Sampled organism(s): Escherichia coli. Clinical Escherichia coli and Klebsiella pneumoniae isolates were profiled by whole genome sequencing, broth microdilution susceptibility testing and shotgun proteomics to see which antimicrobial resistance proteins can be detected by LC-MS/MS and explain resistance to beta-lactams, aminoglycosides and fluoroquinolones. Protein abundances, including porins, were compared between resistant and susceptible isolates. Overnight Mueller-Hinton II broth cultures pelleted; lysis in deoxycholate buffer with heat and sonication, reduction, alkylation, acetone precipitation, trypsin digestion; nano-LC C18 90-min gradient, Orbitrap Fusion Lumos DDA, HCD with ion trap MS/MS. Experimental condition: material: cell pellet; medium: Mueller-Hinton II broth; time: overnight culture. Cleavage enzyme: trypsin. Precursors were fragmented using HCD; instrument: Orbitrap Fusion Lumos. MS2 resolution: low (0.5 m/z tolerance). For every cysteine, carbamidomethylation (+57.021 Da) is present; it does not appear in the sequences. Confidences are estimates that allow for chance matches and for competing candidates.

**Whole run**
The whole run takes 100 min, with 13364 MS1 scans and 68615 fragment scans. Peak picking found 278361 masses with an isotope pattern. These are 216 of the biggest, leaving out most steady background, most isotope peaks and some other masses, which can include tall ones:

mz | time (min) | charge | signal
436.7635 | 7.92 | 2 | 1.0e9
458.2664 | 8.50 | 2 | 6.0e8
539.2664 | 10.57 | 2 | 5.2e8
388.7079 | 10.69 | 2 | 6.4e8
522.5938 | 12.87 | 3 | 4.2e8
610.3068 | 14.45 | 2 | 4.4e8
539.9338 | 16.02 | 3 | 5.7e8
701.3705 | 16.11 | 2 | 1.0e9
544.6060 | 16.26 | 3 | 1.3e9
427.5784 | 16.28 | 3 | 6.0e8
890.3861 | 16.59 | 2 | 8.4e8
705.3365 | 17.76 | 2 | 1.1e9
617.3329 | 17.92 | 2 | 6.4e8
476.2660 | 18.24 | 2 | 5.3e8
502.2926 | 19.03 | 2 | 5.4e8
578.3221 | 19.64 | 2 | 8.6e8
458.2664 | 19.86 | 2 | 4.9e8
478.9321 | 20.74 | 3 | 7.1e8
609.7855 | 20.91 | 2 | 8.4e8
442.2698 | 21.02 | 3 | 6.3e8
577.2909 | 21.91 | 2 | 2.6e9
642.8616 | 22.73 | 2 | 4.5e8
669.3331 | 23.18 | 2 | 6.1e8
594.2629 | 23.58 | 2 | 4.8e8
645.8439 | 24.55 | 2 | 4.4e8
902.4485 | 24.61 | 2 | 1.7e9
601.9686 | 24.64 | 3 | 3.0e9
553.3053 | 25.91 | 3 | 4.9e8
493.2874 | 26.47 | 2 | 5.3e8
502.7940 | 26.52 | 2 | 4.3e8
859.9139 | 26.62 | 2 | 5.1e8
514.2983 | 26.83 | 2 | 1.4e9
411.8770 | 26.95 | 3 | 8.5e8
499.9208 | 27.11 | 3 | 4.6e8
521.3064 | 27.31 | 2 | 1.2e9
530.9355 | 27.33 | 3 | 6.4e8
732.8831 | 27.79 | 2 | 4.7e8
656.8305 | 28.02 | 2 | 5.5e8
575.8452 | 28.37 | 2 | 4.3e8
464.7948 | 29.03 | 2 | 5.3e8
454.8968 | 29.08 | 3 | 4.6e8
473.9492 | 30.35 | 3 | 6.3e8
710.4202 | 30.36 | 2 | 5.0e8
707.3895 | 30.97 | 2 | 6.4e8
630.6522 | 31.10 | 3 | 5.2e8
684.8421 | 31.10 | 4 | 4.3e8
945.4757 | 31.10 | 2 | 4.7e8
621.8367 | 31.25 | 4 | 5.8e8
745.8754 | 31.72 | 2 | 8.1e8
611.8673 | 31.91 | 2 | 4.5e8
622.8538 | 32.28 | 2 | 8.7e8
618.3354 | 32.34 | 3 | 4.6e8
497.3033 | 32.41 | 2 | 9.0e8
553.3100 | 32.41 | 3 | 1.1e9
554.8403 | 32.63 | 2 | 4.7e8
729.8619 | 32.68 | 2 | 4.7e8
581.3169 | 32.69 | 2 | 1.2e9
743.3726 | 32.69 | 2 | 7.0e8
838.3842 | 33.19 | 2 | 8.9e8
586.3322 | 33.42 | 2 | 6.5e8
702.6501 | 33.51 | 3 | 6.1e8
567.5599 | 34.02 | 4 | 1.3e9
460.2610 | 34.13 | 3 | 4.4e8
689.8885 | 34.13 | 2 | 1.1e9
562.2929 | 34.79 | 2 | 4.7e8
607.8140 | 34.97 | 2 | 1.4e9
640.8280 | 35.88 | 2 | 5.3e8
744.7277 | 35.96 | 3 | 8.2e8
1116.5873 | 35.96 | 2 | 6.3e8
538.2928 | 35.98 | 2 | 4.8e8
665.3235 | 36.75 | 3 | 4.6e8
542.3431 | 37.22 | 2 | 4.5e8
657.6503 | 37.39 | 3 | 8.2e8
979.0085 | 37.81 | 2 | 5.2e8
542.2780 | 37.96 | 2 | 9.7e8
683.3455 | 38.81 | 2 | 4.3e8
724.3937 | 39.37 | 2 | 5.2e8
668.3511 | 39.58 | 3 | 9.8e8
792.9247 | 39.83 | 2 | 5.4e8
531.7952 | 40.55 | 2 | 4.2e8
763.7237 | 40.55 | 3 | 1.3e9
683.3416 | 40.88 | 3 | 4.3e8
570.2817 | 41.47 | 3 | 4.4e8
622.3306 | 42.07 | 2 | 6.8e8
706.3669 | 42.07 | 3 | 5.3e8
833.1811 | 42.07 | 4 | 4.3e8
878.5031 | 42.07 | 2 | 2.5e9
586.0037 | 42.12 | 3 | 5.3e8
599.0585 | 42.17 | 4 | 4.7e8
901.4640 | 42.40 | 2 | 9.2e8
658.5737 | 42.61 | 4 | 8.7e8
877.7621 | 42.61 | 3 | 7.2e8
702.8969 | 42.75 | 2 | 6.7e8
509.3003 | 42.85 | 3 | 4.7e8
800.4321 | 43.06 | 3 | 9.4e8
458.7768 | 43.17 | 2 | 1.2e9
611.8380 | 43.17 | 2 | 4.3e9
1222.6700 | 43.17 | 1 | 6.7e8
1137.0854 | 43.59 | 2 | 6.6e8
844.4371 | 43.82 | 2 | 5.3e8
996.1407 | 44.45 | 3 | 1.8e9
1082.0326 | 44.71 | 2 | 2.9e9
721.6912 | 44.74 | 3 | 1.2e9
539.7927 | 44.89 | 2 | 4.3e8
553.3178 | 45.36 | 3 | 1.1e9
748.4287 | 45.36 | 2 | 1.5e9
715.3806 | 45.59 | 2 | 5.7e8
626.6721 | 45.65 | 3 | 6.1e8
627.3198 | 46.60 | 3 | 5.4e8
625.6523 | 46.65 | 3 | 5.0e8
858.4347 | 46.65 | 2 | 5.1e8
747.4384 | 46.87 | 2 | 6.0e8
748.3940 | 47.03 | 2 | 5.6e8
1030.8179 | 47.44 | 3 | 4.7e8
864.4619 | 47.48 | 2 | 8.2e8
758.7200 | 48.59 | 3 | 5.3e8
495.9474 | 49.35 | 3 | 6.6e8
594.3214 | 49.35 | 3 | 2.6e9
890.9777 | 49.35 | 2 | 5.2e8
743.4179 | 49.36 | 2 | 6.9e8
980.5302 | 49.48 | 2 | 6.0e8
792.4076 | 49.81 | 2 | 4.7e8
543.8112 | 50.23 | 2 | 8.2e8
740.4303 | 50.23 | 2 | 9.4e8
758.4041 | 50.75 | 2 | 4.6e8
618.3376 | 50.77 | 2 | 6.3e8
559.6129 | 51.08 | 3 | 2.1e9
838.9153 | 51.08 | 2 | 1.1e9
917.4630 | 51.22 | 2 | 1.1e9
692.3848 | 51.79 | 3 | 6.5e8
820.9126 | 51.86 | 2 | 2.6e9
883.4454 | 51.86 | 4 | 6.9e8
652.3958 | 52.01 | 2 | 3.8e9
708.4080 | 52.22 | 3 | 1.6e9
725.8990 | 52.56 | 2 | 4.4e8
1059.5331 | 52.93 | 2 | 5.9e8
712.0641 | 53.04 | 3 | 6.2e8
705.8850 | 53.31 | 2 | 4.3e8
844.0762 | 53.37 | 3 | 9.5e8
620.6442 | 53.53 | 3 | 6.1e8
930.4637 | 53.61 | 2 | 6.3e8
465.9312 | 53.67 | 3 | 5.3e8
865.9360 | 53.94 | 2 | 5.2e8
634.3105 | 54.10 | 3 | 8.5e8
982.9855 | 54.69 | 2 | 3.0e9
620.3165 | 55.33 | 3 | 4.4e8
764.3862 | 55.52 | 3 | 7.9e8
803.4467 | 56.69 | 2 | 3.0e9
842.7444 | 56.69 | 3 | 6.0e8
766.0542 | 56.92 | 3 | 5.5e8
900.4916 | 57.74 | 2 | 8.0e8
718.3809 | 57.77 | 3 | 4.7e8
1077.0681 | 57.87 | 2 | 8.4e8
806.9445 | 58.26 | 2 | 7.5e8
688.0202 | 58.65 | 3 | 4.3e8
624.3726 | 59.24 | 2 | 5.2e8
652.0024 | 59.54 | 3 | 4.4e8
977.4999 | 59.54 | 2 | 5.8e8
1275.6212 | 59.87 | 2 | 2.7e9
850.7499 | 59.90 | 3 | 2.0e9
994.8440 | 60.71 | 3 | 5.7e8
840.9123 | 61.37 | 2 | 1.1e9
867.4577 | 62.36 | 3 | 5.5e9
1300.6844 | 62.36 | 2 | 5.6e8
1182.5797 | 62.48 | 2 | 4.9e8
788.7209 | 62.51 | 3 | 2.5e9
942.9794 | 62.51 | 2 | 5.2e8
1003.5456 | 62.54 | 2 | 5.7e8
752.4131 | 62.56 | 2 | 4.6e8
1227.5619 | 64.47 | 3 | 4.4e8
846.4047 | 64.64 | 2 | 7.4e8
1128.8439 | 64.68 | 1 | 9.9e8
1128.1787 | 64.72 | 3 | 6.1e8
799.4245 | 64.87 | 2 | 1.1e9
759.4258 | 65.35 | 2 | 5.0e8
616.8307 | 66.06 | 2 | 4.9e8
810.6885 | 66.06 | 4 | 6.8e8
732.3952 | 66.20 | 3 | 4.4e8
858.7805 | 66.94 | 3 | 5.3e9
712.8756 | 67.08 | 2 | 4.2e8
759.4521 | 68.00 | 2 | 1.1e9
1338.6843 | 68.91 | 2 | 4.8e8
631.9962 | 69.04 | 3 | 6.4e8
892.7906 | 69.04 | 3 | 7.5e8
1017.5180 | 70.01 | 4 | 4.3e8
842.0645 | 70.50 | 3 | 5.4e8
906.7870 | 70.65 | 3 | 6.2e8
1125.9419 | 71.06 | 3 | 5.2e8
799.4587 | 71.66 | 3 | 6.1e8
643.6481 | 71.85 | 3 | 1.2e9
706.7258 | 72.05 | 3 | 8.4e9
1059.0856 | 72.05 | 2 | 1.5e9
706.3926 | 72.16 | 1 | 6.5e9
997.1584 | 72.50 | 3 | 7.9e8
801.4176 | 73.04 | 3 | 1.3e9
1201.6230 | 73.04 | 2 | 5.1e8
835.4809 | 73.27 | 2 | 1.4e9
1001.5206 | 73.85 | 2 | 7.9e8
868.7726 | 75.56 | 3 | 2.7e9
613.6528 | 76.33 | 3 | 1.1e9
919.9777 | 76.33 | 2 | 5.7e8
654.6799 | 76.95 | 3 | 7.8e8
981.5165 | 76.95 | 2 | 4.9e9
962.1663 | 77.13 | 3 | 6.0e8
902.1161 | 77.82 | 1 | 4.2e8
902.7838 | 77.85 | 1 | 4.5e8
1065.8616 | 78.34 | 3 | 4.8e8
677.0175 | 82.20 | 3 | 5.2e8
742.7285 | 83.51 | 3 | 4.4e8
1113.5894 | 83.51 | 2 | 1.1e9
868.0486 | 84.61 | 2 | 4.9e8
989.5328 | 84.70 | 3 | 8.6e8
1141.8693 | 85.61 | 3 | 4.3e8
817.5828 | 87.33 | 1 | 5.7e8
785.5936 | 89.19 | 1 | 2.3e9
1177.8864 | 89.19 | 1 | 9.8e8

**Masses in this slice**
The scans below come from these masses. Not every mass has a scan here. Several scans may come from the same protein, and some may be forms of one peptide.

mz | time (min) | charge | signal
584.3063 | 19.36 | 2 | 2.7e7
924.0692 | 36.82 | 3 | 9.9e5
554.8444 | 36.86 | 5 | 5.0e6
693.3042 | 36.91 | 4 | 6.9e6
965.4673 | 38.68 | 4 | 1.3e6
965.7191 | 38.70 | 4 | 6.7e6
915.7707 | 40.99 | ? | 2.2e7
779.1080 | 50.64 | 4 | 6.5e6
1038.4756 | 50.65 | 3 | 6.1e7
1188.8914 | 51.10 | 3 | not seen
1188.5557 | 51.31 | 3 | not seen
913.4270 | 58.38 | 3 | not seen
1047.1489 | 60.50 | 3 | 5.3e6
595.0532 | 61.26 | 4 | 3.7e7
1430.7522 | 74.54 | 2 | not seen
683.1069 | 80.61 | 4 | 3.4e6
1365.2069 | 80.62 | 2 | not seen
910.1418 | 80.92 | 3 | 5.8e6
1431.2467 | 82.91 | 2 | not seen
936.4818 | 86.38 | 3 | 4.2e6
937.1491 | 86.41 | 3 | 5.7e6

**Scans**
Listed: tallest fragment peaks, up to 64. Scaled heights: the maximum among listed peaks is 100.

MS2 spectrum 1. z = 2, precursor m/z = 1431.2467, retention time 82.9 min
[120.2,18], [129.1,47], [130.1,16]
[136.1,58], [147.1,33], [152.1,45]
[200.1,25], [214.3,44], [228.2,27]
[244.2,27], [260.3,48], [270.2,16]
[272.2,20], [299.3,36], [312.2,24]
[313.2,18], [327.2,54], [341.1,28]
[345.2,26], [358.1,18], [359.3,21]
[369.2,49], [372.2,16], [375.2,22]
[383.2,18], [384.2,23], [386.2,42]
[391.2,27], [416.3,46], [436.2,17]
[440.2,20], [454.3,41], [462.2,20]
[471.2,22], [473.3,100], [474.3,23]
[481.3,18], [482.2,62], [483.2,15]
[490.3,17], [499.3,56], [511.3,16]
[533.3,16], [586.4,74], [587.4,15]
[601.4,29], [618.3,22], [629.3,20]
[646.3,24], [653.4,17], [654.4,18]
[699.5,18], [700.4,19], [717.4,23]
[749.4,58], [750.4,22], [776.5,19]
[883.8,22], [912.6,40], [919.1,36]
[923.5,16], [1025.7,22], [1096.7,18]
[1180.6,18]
Assignment: N(+0.98)GVNLFAGDKYAGLSEQALYYIGGVIK, good
From: Glutamine synthetase (glnA, P0A9C7)
Identified fragments: 147.1: y1 | 260.3: y2 | 359.3: y3 | 416.3: y4 | 473.3: y5 | 586.4: y6 | 749.4: y7 | 912.6: y8 | 1025.7: y9 | 1096.7: y10 | 272.2: b3 | 386.2: b4 | 499.3: b5 | 646.3: b6 | 717.4: b7 | 1180.6: b11 | 919.1: b18++ | 129.1: y1-H2O | 369.2: b4-NH3 | 481.3: b5-H2O | 482.2: b5-NH3 | 629.3: b6-NH3 | 699.5: b7-H2O | 700.4: b7-NH3 | 244.2: a3 | 358.1: a4 | 471.2: a5 | 618.3: a6 | 120.2: imm. F | 136.1: imm. Y | 474.3: y5 isotope | 483.2: b5-NH3 isotope | 587.4: y6 isotope | 750.4: y7 isotope

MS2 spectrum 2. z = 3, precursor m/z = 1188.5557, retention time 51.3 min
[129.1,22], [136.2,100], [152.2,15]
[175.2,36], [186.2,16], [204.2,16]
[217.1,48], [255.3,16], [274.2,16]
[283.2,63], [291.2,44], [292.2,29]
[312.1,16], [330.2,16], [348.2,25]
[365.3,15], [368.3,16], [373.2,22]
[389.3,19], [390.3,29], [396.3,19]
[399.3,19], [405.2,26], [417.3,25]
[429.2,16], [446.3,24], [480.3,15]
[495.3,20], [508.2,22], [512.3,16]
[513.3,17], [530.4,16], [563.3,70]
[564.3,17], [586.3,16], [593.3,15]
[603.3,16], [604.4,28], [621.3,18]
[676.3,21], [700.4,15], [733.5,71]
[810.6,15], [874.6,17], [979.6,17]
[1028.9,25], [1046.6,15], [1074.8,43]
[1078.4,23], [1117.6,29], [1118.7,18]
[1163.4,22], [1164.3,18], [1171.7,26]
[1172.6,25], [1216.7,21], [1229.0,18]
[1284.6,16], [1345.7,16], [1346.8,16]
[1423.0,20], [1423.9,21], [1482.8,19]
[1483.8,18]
Assignment: SEMCLVMEQMGLVVEAHHHEVATAGQNEVATR, firm
From: Glutamine synthetase (glnA, P0A9C7)
Identified fragments: 175.2: y1 | 446.3: y4 | 874.6: y8 | 1046.6: y10 | 1117.6: y11 | 1216.7: y12 | 1345.7: y13 | 1482.8: y14 | 1028.9: y19++ | 1078.4: y20++ | 1163.4: y22++ | 1229.0: y23++ | 1423.0: y26++ | 217.1: b2 | 348.2: b3 | 508.2: b4 | 621.3: b5 | 330.2: y3-NH3 or b3-H2O | 1118.7: y11 isotope | 1346.8: y13 isotope | 1483.8: y14 isotope

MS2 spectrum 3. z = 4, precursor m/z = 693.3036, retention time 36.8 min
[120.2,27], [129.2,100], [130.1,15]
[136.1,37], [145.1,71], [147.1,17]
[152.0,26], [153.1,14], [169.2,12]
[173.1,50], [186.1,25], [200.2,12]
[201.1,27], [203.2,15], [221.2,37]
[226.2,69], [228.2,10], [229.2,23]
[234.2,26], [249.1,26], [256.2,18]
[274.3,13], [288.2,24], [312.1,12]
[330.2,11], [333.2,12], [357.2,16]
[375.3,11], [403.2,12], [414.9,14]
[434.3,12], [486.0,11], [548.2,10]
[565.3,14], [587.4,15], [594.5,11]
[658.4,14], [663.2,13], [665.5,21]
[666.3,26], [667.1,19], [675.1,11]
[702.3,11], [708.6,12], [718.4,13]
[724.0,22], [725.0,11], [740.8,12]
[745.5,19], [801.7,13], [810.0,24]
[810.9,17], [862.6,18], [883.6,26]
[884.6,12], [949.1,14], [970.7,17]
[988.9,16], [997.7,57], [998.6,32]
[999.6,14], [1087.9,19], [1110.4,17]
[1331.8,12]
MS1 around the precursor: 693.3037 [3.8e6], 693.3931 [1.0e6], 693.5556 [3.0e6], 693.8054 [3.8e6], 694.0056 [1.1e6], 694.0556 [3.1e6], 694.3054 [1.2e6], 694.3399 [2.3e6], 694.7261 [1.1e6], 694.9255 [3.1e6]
Assignment: TATFMPKPMFGDN(+0.98)GSGMHCHMSLSK, good
From: Glutamine synthetase (glnA, P0A9C7)
Identified fragments: 147.1: y1 | 234.2: y2 | 434.3: y4 | 565.3: y5 | 702.3: y6 | 862.6: y7 | 594.5: y10++ | 1331.8: y12 | 666.3: y12++ | 724.0: y13++ | 810.0: y15++ | 883.6: y16++ | 949.1: y17++ | 997.7: y18++ | 665.5: y18+++ | 1110.4: y20++ | 173.1: b2 | 274.3: b3 | 663.2: b12++ | 129.2: y1-H2O | 330.2: y3-NH3 | 548.2: y5-NH3 | 256.2: b3-H2O | 403.2: b4-H2O | 145.1: a2 | 120.2: imm. F

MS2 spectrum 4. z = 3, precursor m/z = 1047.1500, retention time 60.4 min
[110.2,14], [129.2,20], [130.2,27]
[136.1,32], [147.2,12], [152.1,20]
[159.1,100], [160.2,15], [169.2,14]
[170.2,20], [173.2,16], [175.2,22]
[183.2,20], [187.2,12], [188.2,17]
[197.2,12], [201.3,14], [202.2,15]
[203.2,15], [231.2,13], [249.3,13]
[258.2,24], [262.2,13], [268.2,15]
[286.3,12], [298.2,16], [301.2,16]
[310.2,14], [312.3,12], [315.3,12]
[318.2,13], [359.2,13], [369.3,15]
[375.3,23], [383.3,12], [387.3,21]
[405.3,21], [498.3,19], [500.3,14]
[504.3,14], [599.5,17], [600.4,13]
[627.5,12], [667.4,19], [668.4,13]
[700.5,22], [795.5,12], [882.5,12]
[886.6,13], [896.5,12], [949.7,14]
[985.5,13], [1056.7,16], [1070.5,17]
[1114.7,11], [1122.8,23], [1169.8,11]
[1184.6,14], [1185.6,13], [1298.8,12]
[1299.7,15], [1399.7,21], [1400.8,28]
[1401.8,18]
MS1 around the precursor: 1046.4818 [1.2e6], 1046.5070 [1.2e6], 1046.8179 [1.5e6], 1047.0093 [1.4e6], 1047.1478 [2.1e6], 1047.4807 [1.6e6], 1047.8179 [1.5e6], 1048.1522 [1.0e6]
Assignment: (+26.02)-FGSSISGSHVAIDDIEGAWNSSTQYEGGNK, good
From: Glutamine synthetase (glnA, P0A9C7)
Identified fragments: 147.2: y1 | 375.3: y4 | 188.2: y4++ | 504.3: y5 | 667.4: y6 | 795.5: y7 | 896.5: y8 | 1070.5: y10 | 1184.6: y11 | 231.2: b2 | 405.3: b4 | 886.6: b9 | 985.5: b10 | 1056.7: b11 | 1169.8: b12 | 1399.7: b14 | 700.5: b14++ | 1122.8: b22++ | 129.2: y1-H2O | 130.2: y1-NH3 | 387.3: b4-H2O | 500.3: b5-H2O | 301.2: y3-NH3 or b3-NH3 | 318.2: y3 or b3 | 110.2: imm. H | 136.1: imm. Y | 159.1: imm. W

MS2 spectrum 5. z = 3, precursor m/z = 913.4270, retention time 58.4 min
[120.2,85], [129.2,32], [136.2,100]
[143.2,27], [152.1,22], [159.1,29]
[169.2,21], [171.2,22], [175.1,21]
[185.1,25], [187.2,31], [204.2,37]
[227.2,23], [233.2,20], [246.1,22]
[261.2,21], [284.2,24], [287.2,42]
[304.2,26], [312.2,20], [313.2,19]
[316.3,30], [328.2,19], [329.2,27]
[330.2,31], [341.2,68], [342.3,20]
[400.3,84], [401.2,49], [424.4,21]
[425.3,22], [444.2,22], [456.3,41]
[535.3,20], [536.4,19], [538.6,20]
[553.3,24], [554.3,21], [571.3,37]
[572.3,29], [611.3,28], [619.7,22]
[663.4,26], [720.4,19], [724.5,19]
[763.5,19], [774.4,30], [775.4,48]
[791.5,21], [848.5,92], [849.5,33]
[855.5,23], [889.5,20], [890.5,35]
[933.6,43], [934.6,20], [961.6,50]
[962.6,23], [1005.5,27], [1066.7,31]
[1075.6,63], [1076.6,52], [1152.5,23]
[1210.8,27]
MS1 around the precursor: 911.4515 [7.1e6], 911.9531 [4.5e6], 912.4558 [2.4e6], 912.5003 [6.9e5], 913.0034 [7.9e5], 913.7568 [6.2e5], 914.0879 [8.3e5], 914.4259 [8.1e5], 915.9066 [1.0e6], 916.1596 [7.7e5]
Assignment: FRPYVGAGINYTTFFDNGFNDHGK at M+1, good
From: Outer membrane protein W (ompW, P0A915)
Identified fragments: 204.2: y2 | 341.2: y3 | 171.2: y3++ | 456.3: y4 | 774.4: y7 | 304.2: b2 | 663.4: b5 | 720.4: b6 | 791.5: b7 | 848.5: b8 | 961.6: b9 | 1075.6: b10 | 538.6: b10++ | 129.2: y1-H2O | 187.2: y2-NH3 | 553.3: y5-NH3 | 287.2: b2-NH3 | 763.5: a7 | 120.2: imm. F | 136.2: imm. Y | 849.5: b8 isotope | 962.6: b9 isotope | 1076.6: b10 isotope

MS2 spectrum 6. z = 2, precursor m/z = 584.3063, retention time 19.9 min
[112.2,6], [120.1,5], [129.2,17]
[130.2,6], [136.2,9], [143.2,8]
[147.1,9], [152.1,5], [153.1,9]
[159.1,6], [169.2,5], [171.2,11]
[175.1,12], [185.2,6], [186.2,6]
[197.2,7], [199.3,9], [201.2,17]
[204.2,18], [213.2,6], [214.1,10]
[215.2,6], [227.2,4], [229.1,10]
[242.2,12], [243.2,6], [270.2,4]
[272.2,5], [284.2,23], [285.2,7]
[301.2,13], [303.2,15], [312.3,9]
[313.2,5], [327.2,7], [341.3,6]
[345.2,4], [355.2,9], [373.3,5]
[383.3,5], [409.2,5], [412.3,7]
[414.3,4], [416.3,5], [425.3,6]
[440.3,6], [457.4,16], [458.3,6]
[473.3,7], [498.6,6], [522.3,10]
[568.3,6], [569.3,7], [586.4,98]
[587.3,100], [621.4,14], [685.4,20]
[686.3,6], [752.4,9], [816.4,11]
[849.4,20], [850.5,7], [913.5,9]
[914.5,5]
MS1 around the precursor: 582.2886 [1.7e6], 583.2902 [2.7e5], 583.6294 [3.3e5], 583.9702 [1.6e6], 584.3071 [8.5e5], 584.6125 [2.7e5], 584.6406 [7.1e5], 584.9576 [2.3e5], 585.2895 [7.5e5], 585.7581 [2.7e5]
Assignment: unassigned

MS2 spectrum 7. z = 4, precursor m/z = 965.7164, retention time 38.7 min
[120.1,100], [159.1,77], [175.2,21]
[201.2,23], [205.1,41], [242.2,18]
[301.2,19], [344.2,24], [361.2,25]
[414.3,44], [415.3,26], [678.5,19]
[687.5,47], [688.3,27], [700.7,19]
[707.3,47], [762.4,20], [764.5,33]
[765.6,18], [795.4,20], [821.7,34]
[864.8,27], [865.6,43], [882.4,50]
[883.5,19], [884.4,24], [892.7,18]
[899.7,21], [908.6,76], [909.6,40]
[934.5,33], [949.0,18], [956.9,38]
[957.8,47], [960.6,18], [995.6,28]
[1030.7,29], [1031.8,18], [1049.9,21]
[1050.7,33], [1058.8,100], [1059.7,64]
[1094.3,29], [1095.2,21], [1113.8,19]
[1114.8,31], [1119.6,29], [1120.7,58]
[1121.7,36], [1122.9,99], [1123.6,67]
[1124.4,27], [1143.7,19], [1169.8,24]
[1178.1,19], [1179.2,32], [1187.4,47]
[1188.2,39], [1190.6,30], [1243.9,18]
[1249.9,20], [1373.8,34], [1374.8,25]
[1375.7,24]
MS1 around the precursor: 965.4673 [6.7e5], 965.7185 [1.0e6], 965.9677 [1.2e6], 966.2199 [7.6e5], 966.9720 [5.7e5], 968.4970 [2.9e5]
Assignment: FGSSISGSHVAIDDIEGAWN(+0.98)SSTQYEGGNKGHRPAVK, speculative or FGSSISGSHVAIDDIEGAWNSSTQYEGGNKGHRPAVK at M+1, speculative or FGSSISGSHVAIDDIEGAWNSSTQYEGGN(+0.98)KGHRPAVK, speculative or FGSSISGSHVAIDDIEGAWNSSTQ(+0.98)YEGGNKGHRPAVK, speculative
From: Glutamine synthetase (glnA, P0A9C7)
Identified fragments under the best match: 414.3: y4 | 764.5: y7 | 892.7: y8 | 1120.7: y11 | 821.7: y15++ | 908.6: y17++ | 1058.8: y19++ | 1187.4: y22++ | 1190.6: y34+++ | 205.1: b2 | 1143.7: b12 | 1373.8: b14 | 687.5: b14++ | 361.2: b4-H2O | 707.3: y6 or y13++ | 120.1: imm. F | 159.1: imm. W | 765.6: y7 isotope | 1121.7: y11 isotope | 1374.8: b14 isotope

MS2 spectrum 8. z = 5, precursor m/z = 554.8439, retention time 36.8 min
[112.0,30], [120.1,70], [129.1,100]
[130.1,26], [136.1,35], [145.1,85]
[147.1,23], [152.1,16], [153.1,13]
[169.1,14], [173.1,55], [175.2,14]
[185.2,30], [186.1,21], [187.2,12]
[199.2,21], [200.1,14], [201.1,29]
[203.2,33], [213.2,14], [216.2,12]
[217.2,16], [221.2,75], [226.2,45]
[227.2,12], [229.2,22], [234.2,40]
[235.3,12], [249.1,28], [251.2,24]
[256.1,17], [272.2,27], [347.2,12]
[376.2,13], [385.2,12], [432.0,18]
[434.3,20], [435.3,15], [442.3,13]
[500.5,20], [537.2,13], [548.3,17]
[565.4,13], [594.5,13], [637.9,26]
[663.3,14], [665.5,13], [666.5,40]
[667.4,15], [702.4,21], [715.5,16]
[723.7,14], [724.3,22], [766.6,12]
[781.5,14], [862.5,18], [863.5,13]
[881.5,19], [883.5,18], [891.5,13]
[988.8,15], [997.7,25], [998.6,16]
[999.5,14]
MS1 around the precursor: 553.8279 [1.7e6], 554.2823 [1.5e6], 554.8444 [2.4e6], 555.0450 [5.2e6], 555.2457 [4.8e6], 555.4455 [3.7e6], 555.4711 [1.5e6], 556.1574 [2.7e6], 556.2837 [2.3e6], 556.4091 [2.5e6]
Same neutral mass as scan 3, in a different charge state and at about the same time. The peaks in common include that scan's y6, y7, y10++, y12++, y13++, y16++, y18++ and y18+++.
Assignment: TATFMPKPMFGDN(+0.98)GSGMHCHMSLSK, good
From: Glutamine synthetase (glnA, P0A9C7)
Identified fragments: 147.1: y1 | 234.2: y2 | 347.2: y3 | 434.3: y4 | 565.4: y5 | 702.4: y6 | 862.5: y7 | 500.5: y8++ | 594.5: y10++ | 637.9: y11++ | 666.5: y12++ | 723.7: y13++ | 781.5: y14++ | 883.5: y16++ | 997.7: y18++ | 665.5: y18+++ | 173.1: b2 | 129.1: y1-H2O | 216.2: y2-H2O | 548.3: y5-NH3 | 256.1: b3-H2O | 145.1: a2 | 120.1: imm. F

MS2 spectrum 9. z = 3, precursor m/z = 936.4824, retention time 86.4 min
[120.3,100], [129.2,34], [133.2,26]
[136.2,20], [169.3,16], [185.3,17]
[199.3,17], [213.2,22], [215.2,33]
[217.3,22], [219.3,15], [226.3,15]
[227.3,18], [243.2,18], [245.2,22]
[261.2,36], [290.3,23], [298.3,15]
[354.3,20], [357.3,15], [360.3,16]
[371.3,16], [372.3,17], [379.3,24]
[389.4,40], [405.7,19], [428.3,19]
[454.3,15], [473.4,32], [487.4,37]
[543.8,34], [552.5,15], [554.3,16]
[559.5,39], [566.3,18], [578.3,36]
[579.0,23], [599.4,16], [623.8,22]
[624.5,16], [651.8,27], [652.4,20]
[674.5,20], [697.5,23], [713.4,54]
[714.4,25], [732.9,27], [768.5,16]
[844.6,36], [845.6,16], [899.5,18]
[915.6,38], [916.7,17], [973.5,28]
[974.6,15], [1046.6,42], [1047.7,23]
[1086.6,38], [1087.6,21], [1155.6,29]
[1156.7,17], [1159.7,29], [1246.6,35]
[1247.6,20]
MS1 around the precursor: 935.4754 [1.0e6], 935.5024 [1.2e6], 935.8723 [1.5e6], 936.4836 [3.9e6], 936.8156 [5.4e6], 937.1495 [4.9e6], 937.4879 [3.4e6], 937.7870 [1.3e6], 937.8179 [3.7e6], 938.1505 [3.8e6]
Assignment: FPDPAANPYLCFAALLMAGLDGIKNK, good or PFDPAANPYLCFAALLMAGLDGIKNK, speculative
Two adjacent residues could be the other way round.
From: Glutamine synthetase (glnA, P0A9C7)
Identified fragments under the best match: 261.2: y2 | 389.4: y3 | 559.5: y5 | 674.5: y6 | 844.6: y8 | 915.6: y9 | 1046.6: y10 | 1159.7: y11 | 245.2: b2 | 360.3: b3 | 599.4: b6 | 713.4: b7 | 973.5: b9 | 487.4: b9++ | 1086.6: b10 | 543.8: b10++ | 1246.6: b11 | 732.9: b13++ | 768.5: b14++ | 129.2: y1-H2O | 243.2: y2-H2O | 371.3: y3-H2O | 372.3: y3-NH3 | 217.3: a2 | 120.3: imm. F | 136.2: imm. Y | 714.4: b7 isotope | 845.6: y8 isotope | 916.7: y9 isotope | 974.6: b9 isotope | 1047.7: y10 isotope | 1087.6: b10 isotope | 1247.6: b11 isotope

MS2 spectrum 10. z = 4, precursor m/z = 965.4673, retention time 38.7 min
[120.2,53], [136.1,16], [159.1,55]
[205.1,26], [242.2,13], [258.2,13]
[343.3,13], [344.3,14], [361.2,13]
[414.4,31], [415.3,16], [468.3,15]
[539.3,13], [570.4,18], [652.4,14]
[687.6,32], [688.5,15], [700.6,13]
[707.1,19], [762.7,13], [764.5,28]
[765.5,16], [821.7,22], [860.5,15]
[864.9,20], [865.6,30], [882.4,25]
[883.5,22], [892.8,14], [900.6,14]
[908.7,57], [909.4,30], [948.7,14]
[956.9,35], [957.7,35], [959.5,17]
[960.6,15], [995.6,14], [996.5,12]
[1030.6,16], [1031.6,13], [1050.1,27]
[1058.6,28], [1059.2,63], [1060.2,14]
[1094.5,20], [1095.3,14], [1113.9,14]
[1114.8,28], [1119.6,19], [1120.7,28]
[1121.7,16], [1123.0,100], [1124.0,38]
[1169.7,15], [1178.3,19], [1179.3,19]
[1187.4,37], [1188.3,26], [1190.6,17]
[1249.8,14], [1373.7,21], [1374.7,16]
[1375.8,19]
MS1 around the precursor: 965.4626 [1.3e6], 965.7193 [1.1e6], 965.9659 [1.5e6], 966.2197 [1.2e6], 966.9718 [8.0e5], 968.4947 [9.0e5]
Assignment: FGSSISGSHVAIDDIEGAWNSSTQYEGGNKGHRPAVK, firm
From: Glutamine synthetase (glnA, P0A9C7)
Identified fragments: 414.4: y4 | 570.4: y5 | 764.5: y7 | 1120.7: y11 | 1249.8: y12 | 707.1: y13++ | 821.7: y15++ | 908.7: y17++ | 1058.6: y19++ | 1123.0: y21++ | 1187.4: y22++ | 205.1: b2 | 860.5: b9 | 959.5: b10 | 1030.6: b11 | 1373.7: b14 | 687.6: b14++ | 1178.3: y22-H2O++ | 361.2: b4-H2O | 1094.5: y31+++ or y20++ | 120.2: imm. F | 136.1: imm. Y | 159.1: imm. W | 765.5: y7 isotope | 1031.6: b11 isotope | 1121.7: y11 isotope | 1374.7: b14 isotope

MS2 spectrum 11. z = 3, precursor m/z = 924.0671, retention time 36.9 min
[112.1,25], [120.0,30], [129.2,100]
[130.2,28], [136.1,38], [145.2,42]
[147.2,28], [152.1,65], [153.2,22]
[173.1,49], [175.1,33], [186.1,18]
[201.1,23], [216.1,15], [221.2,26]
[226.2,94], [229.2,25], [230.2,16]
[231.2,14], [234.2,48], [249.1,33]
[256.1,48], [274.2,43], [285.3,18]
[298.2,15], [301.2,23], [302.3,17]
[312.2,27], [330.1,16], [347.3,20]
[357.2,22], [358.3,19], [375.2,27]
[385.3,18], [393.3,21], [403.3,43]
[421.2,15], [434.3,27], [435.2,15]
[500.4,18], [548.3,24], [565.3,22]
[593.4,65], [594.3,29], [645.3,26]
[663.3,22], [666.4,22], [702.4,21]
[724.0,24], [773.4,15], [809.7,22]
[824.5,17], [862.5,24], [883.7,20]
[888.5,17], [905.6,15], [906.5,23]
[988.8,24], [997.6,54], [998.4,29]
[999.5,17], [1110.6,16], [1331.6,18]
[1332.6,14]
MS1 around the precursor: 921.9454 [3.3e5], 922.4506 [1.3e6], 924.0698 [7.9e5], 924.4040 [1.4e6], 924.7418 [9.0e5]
The same neutral mass as scan 8, in a different charge state and at about the same time. The peaks in common include scan 8's y5, y6, y7, y8++, y12++, y13++, y16++ and y18++.
Assignment: TATFMPKPMFGDN(+0.98)GSGMHCHMSLSK, good
From: Glutamine synthetase (glnA, P0A9C7)
Identified fragments: 147.2: y1 | 234.2: y2 | 347.3: y3 | 434.3: y4 | 565.3: y5 | 702.4: y6 | 862.5: y7 | 500.4: y8++ | 1331.6: y12 | 666.4: y12++ | 724.0: y13++ | 809.7: y15++ | 883.7: y16++ | 997.6: y18++ | 173.1: b2 | 274.2: b3 | 421.2: b4 | 663.3: b12++ | 129.2: y1-H2O | 216.1: y2-H2O | 548.3: y5-NH3 | 256.1: b3-H2O | 403.3: b4-H2O | 145.2: a2 | 393.3: a4 | 120.0: imm. F | 1332.6: y12 isotope

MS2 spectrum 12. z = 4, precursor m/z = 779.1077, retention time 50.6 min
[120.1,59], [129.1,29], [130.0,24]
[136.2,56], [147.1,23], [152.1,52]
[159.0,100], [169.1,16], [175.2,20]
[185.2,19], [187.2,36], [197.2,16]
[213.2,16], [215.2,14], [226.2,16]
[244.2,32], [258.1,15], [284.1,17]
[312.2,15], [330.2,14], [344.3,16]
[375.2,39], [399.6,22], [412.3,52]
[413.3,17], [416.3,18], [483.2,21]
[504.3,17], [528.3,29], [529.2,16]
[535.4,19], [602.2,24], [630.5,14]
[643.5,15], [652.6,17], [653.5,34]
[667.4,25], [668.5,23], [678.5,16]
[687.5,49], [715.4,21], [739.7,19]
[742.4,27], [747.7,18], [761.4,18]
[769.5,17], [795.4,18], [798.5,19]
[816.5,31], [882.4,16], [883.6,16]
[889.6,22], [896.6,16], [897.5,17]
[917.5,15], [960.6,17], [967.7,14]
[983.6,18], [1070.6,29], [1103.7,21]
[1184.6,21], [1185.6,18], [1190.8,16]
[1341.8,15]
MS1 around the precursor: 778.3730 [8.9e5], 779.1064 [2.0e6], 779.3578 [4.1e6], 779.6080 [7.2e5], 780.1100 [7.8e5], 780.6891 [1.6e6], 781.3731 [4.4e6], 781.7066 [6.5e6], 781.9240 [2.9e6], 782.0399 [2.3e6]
Relative to scan 4, this peptide measures about 26.03 Da lighter. The peaks in common include scan 4's y1, y4, y5, y6, y7, y8, y10 and y11. Shifted by that mass, divided by the ion's charge: that scan's b14++ to 687.5.
Assignment: FGSSISGSHVAIDDIEGAWNSSTQYEGGNK, good
From: Glutamine synthetase (glnA, P0A9C7)
Identified fragments: 147.1: y1 | 375.2: y4 | 504.3: y5 | 667.4: y6 | 795.4: y7 | 896.6: y8 | 983.6: y9 | 1070.6: y10 | 1184.6: y11 | 687.5: b14++ | 129.1: y1-H2O | 244.2: y2-NH3 | 187.2: b2-H2O | 120.1: imm. F | 136.2: imm. Y | 159.0: imm. W | 1185.6: y11 isotope

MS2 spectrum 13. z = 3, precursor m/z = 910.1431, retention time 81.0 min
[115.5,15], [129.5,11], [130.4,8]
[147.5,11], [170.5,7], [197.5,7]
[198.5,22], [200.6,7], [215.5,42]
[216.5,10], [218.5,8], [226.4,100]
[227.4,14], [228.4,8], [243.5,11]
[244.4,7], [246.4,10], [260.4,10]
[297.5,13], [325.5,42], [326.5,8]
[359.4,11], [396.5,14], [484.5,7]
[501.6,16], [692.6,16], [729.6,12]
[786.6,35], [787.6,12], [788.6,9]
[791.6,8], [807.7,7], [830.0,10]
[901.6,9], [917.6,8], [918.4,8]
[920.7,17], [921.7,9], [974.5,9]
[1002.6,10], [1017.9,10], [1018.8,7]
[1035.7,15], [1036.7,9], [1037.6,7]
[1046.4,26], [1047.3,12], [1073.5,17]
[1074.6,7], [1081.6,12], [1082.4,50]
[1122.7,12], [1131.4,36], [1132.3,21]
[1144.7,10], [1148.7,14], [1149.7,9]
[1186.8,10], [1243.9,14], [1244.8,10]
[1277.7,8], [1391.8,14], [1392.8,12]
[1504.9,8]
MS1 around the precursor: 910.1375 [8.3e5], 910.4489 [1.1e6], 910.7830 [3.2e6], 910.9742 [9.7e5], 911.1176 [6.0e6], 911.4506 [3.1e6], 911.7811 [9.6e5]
Assignment: EIPQVAGSLEEALNELDLDREFLK, firm
From: Glutamine synthetase (glnA, P0A9C7)
Identified fragments: 260.4: y2 | 692.6: y5 | 807.7: y6 | 920.7: y7 | 1035.7: y8 | 1148.7: y9 | 1277.7: y10 | 1391.8: y11 | 1504.9: y12 | 917.6: y15++ | 974.5: y16++ | 1017.9: y17++ | 1046.4: y18++ | 1081.6: y19++ | 1131.4: y20++ | 1243.9: y22++ | 921.7: y7 isotope | 1036.7: y8 isotope | 1149.7: y9 isotope | 1392.8: y11 isotope

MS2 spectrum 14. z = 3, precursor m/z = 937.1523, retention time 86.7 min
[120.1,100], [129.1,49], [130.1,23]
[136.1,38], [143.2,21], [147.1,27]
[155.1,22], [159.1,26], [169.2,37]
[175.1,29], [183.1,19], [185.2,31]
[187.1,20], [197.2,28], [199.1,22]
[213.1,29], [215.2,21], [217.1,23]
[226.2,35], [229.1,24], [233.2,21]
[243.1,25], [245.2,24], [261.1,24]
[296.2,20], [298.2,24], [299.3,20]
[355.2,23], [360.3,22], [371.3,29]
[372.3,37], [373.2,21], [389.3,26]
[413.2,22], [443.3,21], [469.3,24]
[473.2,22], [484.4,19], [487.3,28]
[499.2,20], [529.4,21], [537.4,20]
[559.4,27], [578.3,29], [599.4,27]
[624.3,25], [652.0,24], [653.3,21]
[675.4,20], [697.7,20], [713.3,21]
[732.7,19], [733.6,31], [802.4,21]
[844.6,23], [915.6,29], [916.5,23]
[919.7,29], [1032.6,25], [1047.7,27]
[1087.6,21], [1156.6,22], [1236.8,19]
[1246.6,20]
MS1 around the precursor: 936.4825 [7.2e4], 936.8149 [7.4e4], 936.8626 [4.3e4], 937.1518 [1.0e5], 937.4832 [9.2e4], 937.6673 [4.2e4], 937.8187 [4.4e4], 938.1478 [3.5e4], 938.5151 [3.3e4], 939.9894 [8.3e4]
Assignment: FPDPAANPYLCFAALLMAGLDGIKNK at M+2, good
From: Glutamine synthetase (glnA, P0A9C7)
Identified fragments: 147.1: y1 | 261.1: y2 | 389.3: y3 | 559.4: y5 | 844.6: y8 | 915.6: y9 | 245.2: b2 | 360.3: b3 | 599.4: b6 | 713.3: b7 | 1246.6: b11 | 129.1: y1-H2O | 243.1: y2-H2O | 372.3: y3-NH3 | 217.1: a2 | 120.1: imm. F | 136.1: imm. Y

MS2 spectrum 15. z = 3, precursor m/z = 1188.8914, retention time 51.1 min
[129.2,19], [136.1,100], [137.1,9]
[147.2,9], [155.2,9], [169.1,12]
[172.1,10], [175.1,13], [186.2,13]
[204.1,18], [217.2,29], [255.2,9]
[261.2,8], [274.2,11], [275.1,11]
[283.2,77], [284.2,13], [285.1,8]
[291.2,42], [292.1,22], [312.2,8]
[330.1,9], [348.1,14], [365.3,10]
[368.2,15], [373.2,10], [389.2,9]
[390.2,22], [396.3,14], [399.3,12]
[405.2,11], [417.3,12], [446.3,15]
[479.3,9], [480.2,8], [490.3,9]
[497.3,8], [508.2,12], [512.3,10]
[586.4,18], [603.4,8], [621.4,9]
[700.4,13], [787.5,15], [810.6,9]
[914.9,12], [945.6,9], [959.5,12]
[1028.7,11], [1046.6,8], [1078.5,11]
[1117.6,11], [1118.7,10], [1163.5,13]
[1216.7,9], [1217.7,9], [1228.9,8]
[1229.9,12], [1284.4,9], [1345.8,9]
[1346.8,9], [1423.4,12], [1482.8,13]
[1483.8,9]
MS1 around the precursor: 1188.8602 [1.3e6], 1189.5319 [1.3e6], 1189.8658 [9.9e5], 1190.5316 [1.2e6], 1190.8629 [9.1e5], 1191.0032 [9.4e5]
Assignment: SEMCLVMEQMGLVVEAHHHEVATAGQNEVATR at M+1, tentative
From: Glutamine synthetase (glnA, P0A9C7), if the peptide is right
Identified fragments: 175.1: y1 | 446.3: y4 | 945.6: y9 | 1046.6: y10 | 1117.6: y11 | 1216.7: y12 | 1482.8: y14 | 586.4: y16+++ | 1028.7: y19++ | 1228.9: y23++ | 217.2: b2 | 348.1: b3 | 508.2: b4 | 621.4: b5 | 490.3: b4-H2O | 330.1: b3-H2O or y3-NH3 | 1345.8: y13 or b24++ | 1118.7: y11 isotope | 1483.8: y14 isotope

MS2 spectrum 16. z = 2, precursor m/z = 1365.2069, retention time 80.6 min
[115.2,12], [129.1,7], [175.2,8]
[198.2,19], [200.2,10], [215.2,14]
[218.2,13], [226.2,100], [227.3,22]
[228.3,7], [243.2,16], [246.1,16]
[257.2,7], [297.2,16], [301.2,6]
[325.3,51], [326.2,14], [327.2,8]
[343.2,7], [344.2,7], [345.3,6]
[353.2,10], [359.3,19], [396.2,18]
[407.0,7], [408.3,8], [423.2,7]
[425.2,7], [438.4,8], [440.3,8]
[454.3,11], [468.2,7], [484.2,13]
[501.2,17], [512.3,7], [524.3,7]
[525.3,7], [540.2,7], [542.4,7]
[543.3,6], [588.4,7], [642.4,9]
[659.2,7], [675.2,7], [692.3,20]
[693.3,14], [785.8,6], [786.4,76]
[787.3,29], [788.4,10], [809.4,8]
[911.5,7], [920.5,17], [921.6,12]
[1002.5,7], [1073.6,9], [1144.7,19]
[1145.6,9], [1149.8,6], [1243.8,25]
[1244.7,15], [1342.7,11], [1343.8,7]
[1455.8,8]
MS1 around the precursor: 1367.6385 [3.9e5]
Assignment: EIPQVAGSLEEALNELDLDREFLK at M+1, tentative
From: Glutamine synthetase (glnA, P0A9C7), if the peptide is right
Identified fragments: 407.0: y3 | 692.3: y5 | 920.5: y7 | 1243.8: y22++ | 243.2: b2 | 468.2: b4 | 129.1: y1-H2O | 215.2: a2 | 440.3: a4 | 921.6: y7 isotope

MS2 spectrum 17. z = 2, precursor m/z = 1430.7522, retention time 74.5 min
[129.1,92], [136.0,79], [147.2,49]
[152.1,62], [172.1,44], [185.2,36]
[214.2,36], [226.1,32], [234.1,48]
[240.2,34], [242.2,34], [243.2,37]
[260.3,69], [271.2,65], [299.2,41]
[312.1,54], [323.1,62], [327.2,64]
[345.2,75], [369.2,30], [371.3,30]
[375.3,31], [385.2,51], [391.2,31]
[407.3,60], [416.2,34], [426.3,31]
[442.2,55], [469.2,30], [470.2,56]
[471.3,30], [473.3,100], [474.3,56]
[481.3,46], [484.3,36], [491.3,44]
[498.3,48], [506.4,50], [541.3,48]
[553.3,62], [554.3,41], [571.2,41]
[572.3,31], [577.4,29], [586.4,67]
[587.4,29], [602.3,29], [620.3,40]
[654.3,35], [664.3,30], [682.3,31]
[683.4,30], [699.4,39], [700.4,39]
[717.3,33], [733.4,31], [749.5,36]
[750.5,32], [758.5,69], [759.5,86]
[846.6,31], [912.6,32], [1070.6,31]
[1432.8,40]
Relative to scan 1, the neutral mass is about 0.99 Da lighter. The peaks in common include scan 1's y1, y2, y4, y5, y6, y7 and y8.
Assignment: NGVNLFAGDKYAGLSEQALYYIGGVIK, good
From: Glutamine synthetase (glnA, P0A9C7)
Identified fragments: 147.2: y1 | 260.3: y2 | 416.2: y4 | 473.3: y5 | 586.4: y6 | 749.5: y7 | 912.6: y8 | 172.1: b2 | 271.2: b3 | 385.2: b4 | 498.3: b5 | 129.1: y1-H2O | 242.2: y2-H2O | 481.3: b5-NH3 | 699.4: b7-NH3 | 243.2: a3 | 136.0: imm. Y | 587.4: y6 isotope

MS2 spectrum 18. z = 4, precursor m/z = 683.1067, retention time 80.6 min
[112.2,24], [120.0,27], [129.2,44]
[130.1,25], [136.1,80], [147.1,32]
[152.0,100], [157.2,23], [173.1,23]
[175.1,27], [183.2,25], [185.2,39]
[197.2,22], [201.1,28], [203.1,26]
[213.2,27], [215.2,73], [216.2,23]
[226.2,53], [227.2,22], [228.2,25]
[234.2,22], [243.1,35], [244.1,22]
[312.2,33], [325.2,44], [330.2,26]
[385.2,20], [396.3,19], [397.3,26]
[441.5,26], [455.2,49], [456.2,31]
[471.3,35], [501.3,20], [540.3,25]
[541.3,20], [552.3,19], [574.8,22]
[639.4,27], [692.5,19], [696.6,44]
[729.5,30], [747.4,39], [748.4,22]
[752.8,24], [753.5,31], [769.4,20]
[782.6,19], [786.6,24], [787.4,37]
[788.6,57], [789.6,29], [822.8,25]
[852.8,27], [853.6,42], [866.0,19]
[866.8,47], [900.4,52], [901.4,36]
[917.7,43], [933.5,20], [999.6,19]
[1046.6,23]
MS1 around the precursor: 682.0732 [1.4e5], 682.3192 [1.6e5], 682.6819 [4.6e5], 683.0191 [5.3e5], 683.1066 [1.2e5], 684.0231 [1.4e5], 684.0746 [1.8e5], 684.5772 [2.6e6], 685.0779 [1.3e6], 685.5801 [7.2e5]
Assignment: EIPQVAGSLEEALNELDLDREFLK at M+1, fair or EIPQVAGSLEEALN(+0.98)ELDLDREFLK, speculative
A deamidated peptide is hard to tell from a heavier isotope of the unmodified one.
From: Glutamine synthetase (glnA, P0A9C7)
Identified fragments under the best match: 147.1: y1 | 692.5: y5 | 574.8: y9++ | 639.4: y10++ | 696.6: y11++ | 752.8: y12++ | 788.6: y13++ | 917.7: y15++ | 243.1: b2 | 129.2: y1-H2O | 215.2: a2 | 312.2: a3 | 120.0: imm. F

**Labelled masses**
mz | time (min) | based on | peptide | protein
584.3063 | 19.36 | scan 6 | unknown | -
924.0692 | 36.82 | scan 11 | TATFMPKPMFGDN(+0.98)GSGMHCHMSLSK | glnA
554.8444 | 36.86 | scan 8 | TATFMPKPMFGDN(+0.98)GSGMHCHMSLSK | glnA
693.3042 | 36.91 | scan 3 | TATFMPKPMFGDN(+0.98)GSGMHCHMSLSK | glnA
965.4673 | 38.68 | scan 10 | FGSSISGSHVAIDDIEGAWNSSTQYEGGNKGHRPAVK | glnA
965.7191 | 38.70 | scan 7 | FGSSISGSHVAIDDIEGAWN(+0.98)SSTQYEGGNKGHRPAVK (modification uncertain) | glnA
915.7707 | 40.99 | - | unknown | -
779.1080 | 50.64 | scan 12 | FGSSISGSHVAIDDIEGAWNSSTQYEGGNK | glnA
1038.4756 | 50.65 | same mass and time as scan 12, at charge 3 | FGSSISGSHVAIDDIEGAWNSSTQYEGGNK | glnA
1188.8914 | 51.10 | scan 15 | SEMCLVMEQMGLVVEAHHHEVATAGQNEVATR at M+1 (uncertain) | glnA, if the peptide is right
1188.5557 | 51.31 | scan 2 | SEMCLVMEQMGLVVEAHHHEVATAGQNEVATR | glnA
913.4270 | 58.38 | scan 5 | FRPYVGAGINYTTFFDNGFNDHGK at M+1 | ompW
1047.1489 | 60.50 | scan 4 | (+26.02)-FGSSISGSHVAIDDIEGAWNSSTQYEGGNK | glnA
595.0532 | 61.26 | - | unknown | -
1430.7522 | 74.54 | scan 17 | NGVNLFAGDKYAGLSEQALYYIGGVIK | glnA
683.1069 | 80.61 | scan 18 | EIPQVAGSLEEALNELDLDREFLK at M+1 (uncertain) | glnA
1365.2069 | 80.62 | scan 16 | EIPQVAGSLEEALNELDLDREFLK at M+1 (only a guess) | glnA, if the peptide is right
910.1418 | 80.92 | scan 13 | EIPQVAGSLEEALNELDLDREFLK | glnA
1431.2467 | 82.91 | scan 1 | N(+0.98)GVNLFAGDKYAGLSEQALYYIGGVIK | glnA
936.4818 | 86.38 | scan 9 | FPDPAANPYLCFAALLMAGLDGIKNK | glnA
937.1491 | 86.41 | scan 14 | FPDPAANPYLCFAALLMAGLDGIKNK at M+2 | glnA

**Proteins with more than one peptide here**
- Scans 1, 2, 3, 4, 7, 8, 9, 10, 11, 12, 13, 14, 17 and 18: 7 peptides of Glutamine synthetase (glnA, P0A9C7). These scans cover residues 141-177, 194-225, 253-304, 361-386 and 407-430 of its 469 residues. Scans 15 and 16 may belong here too.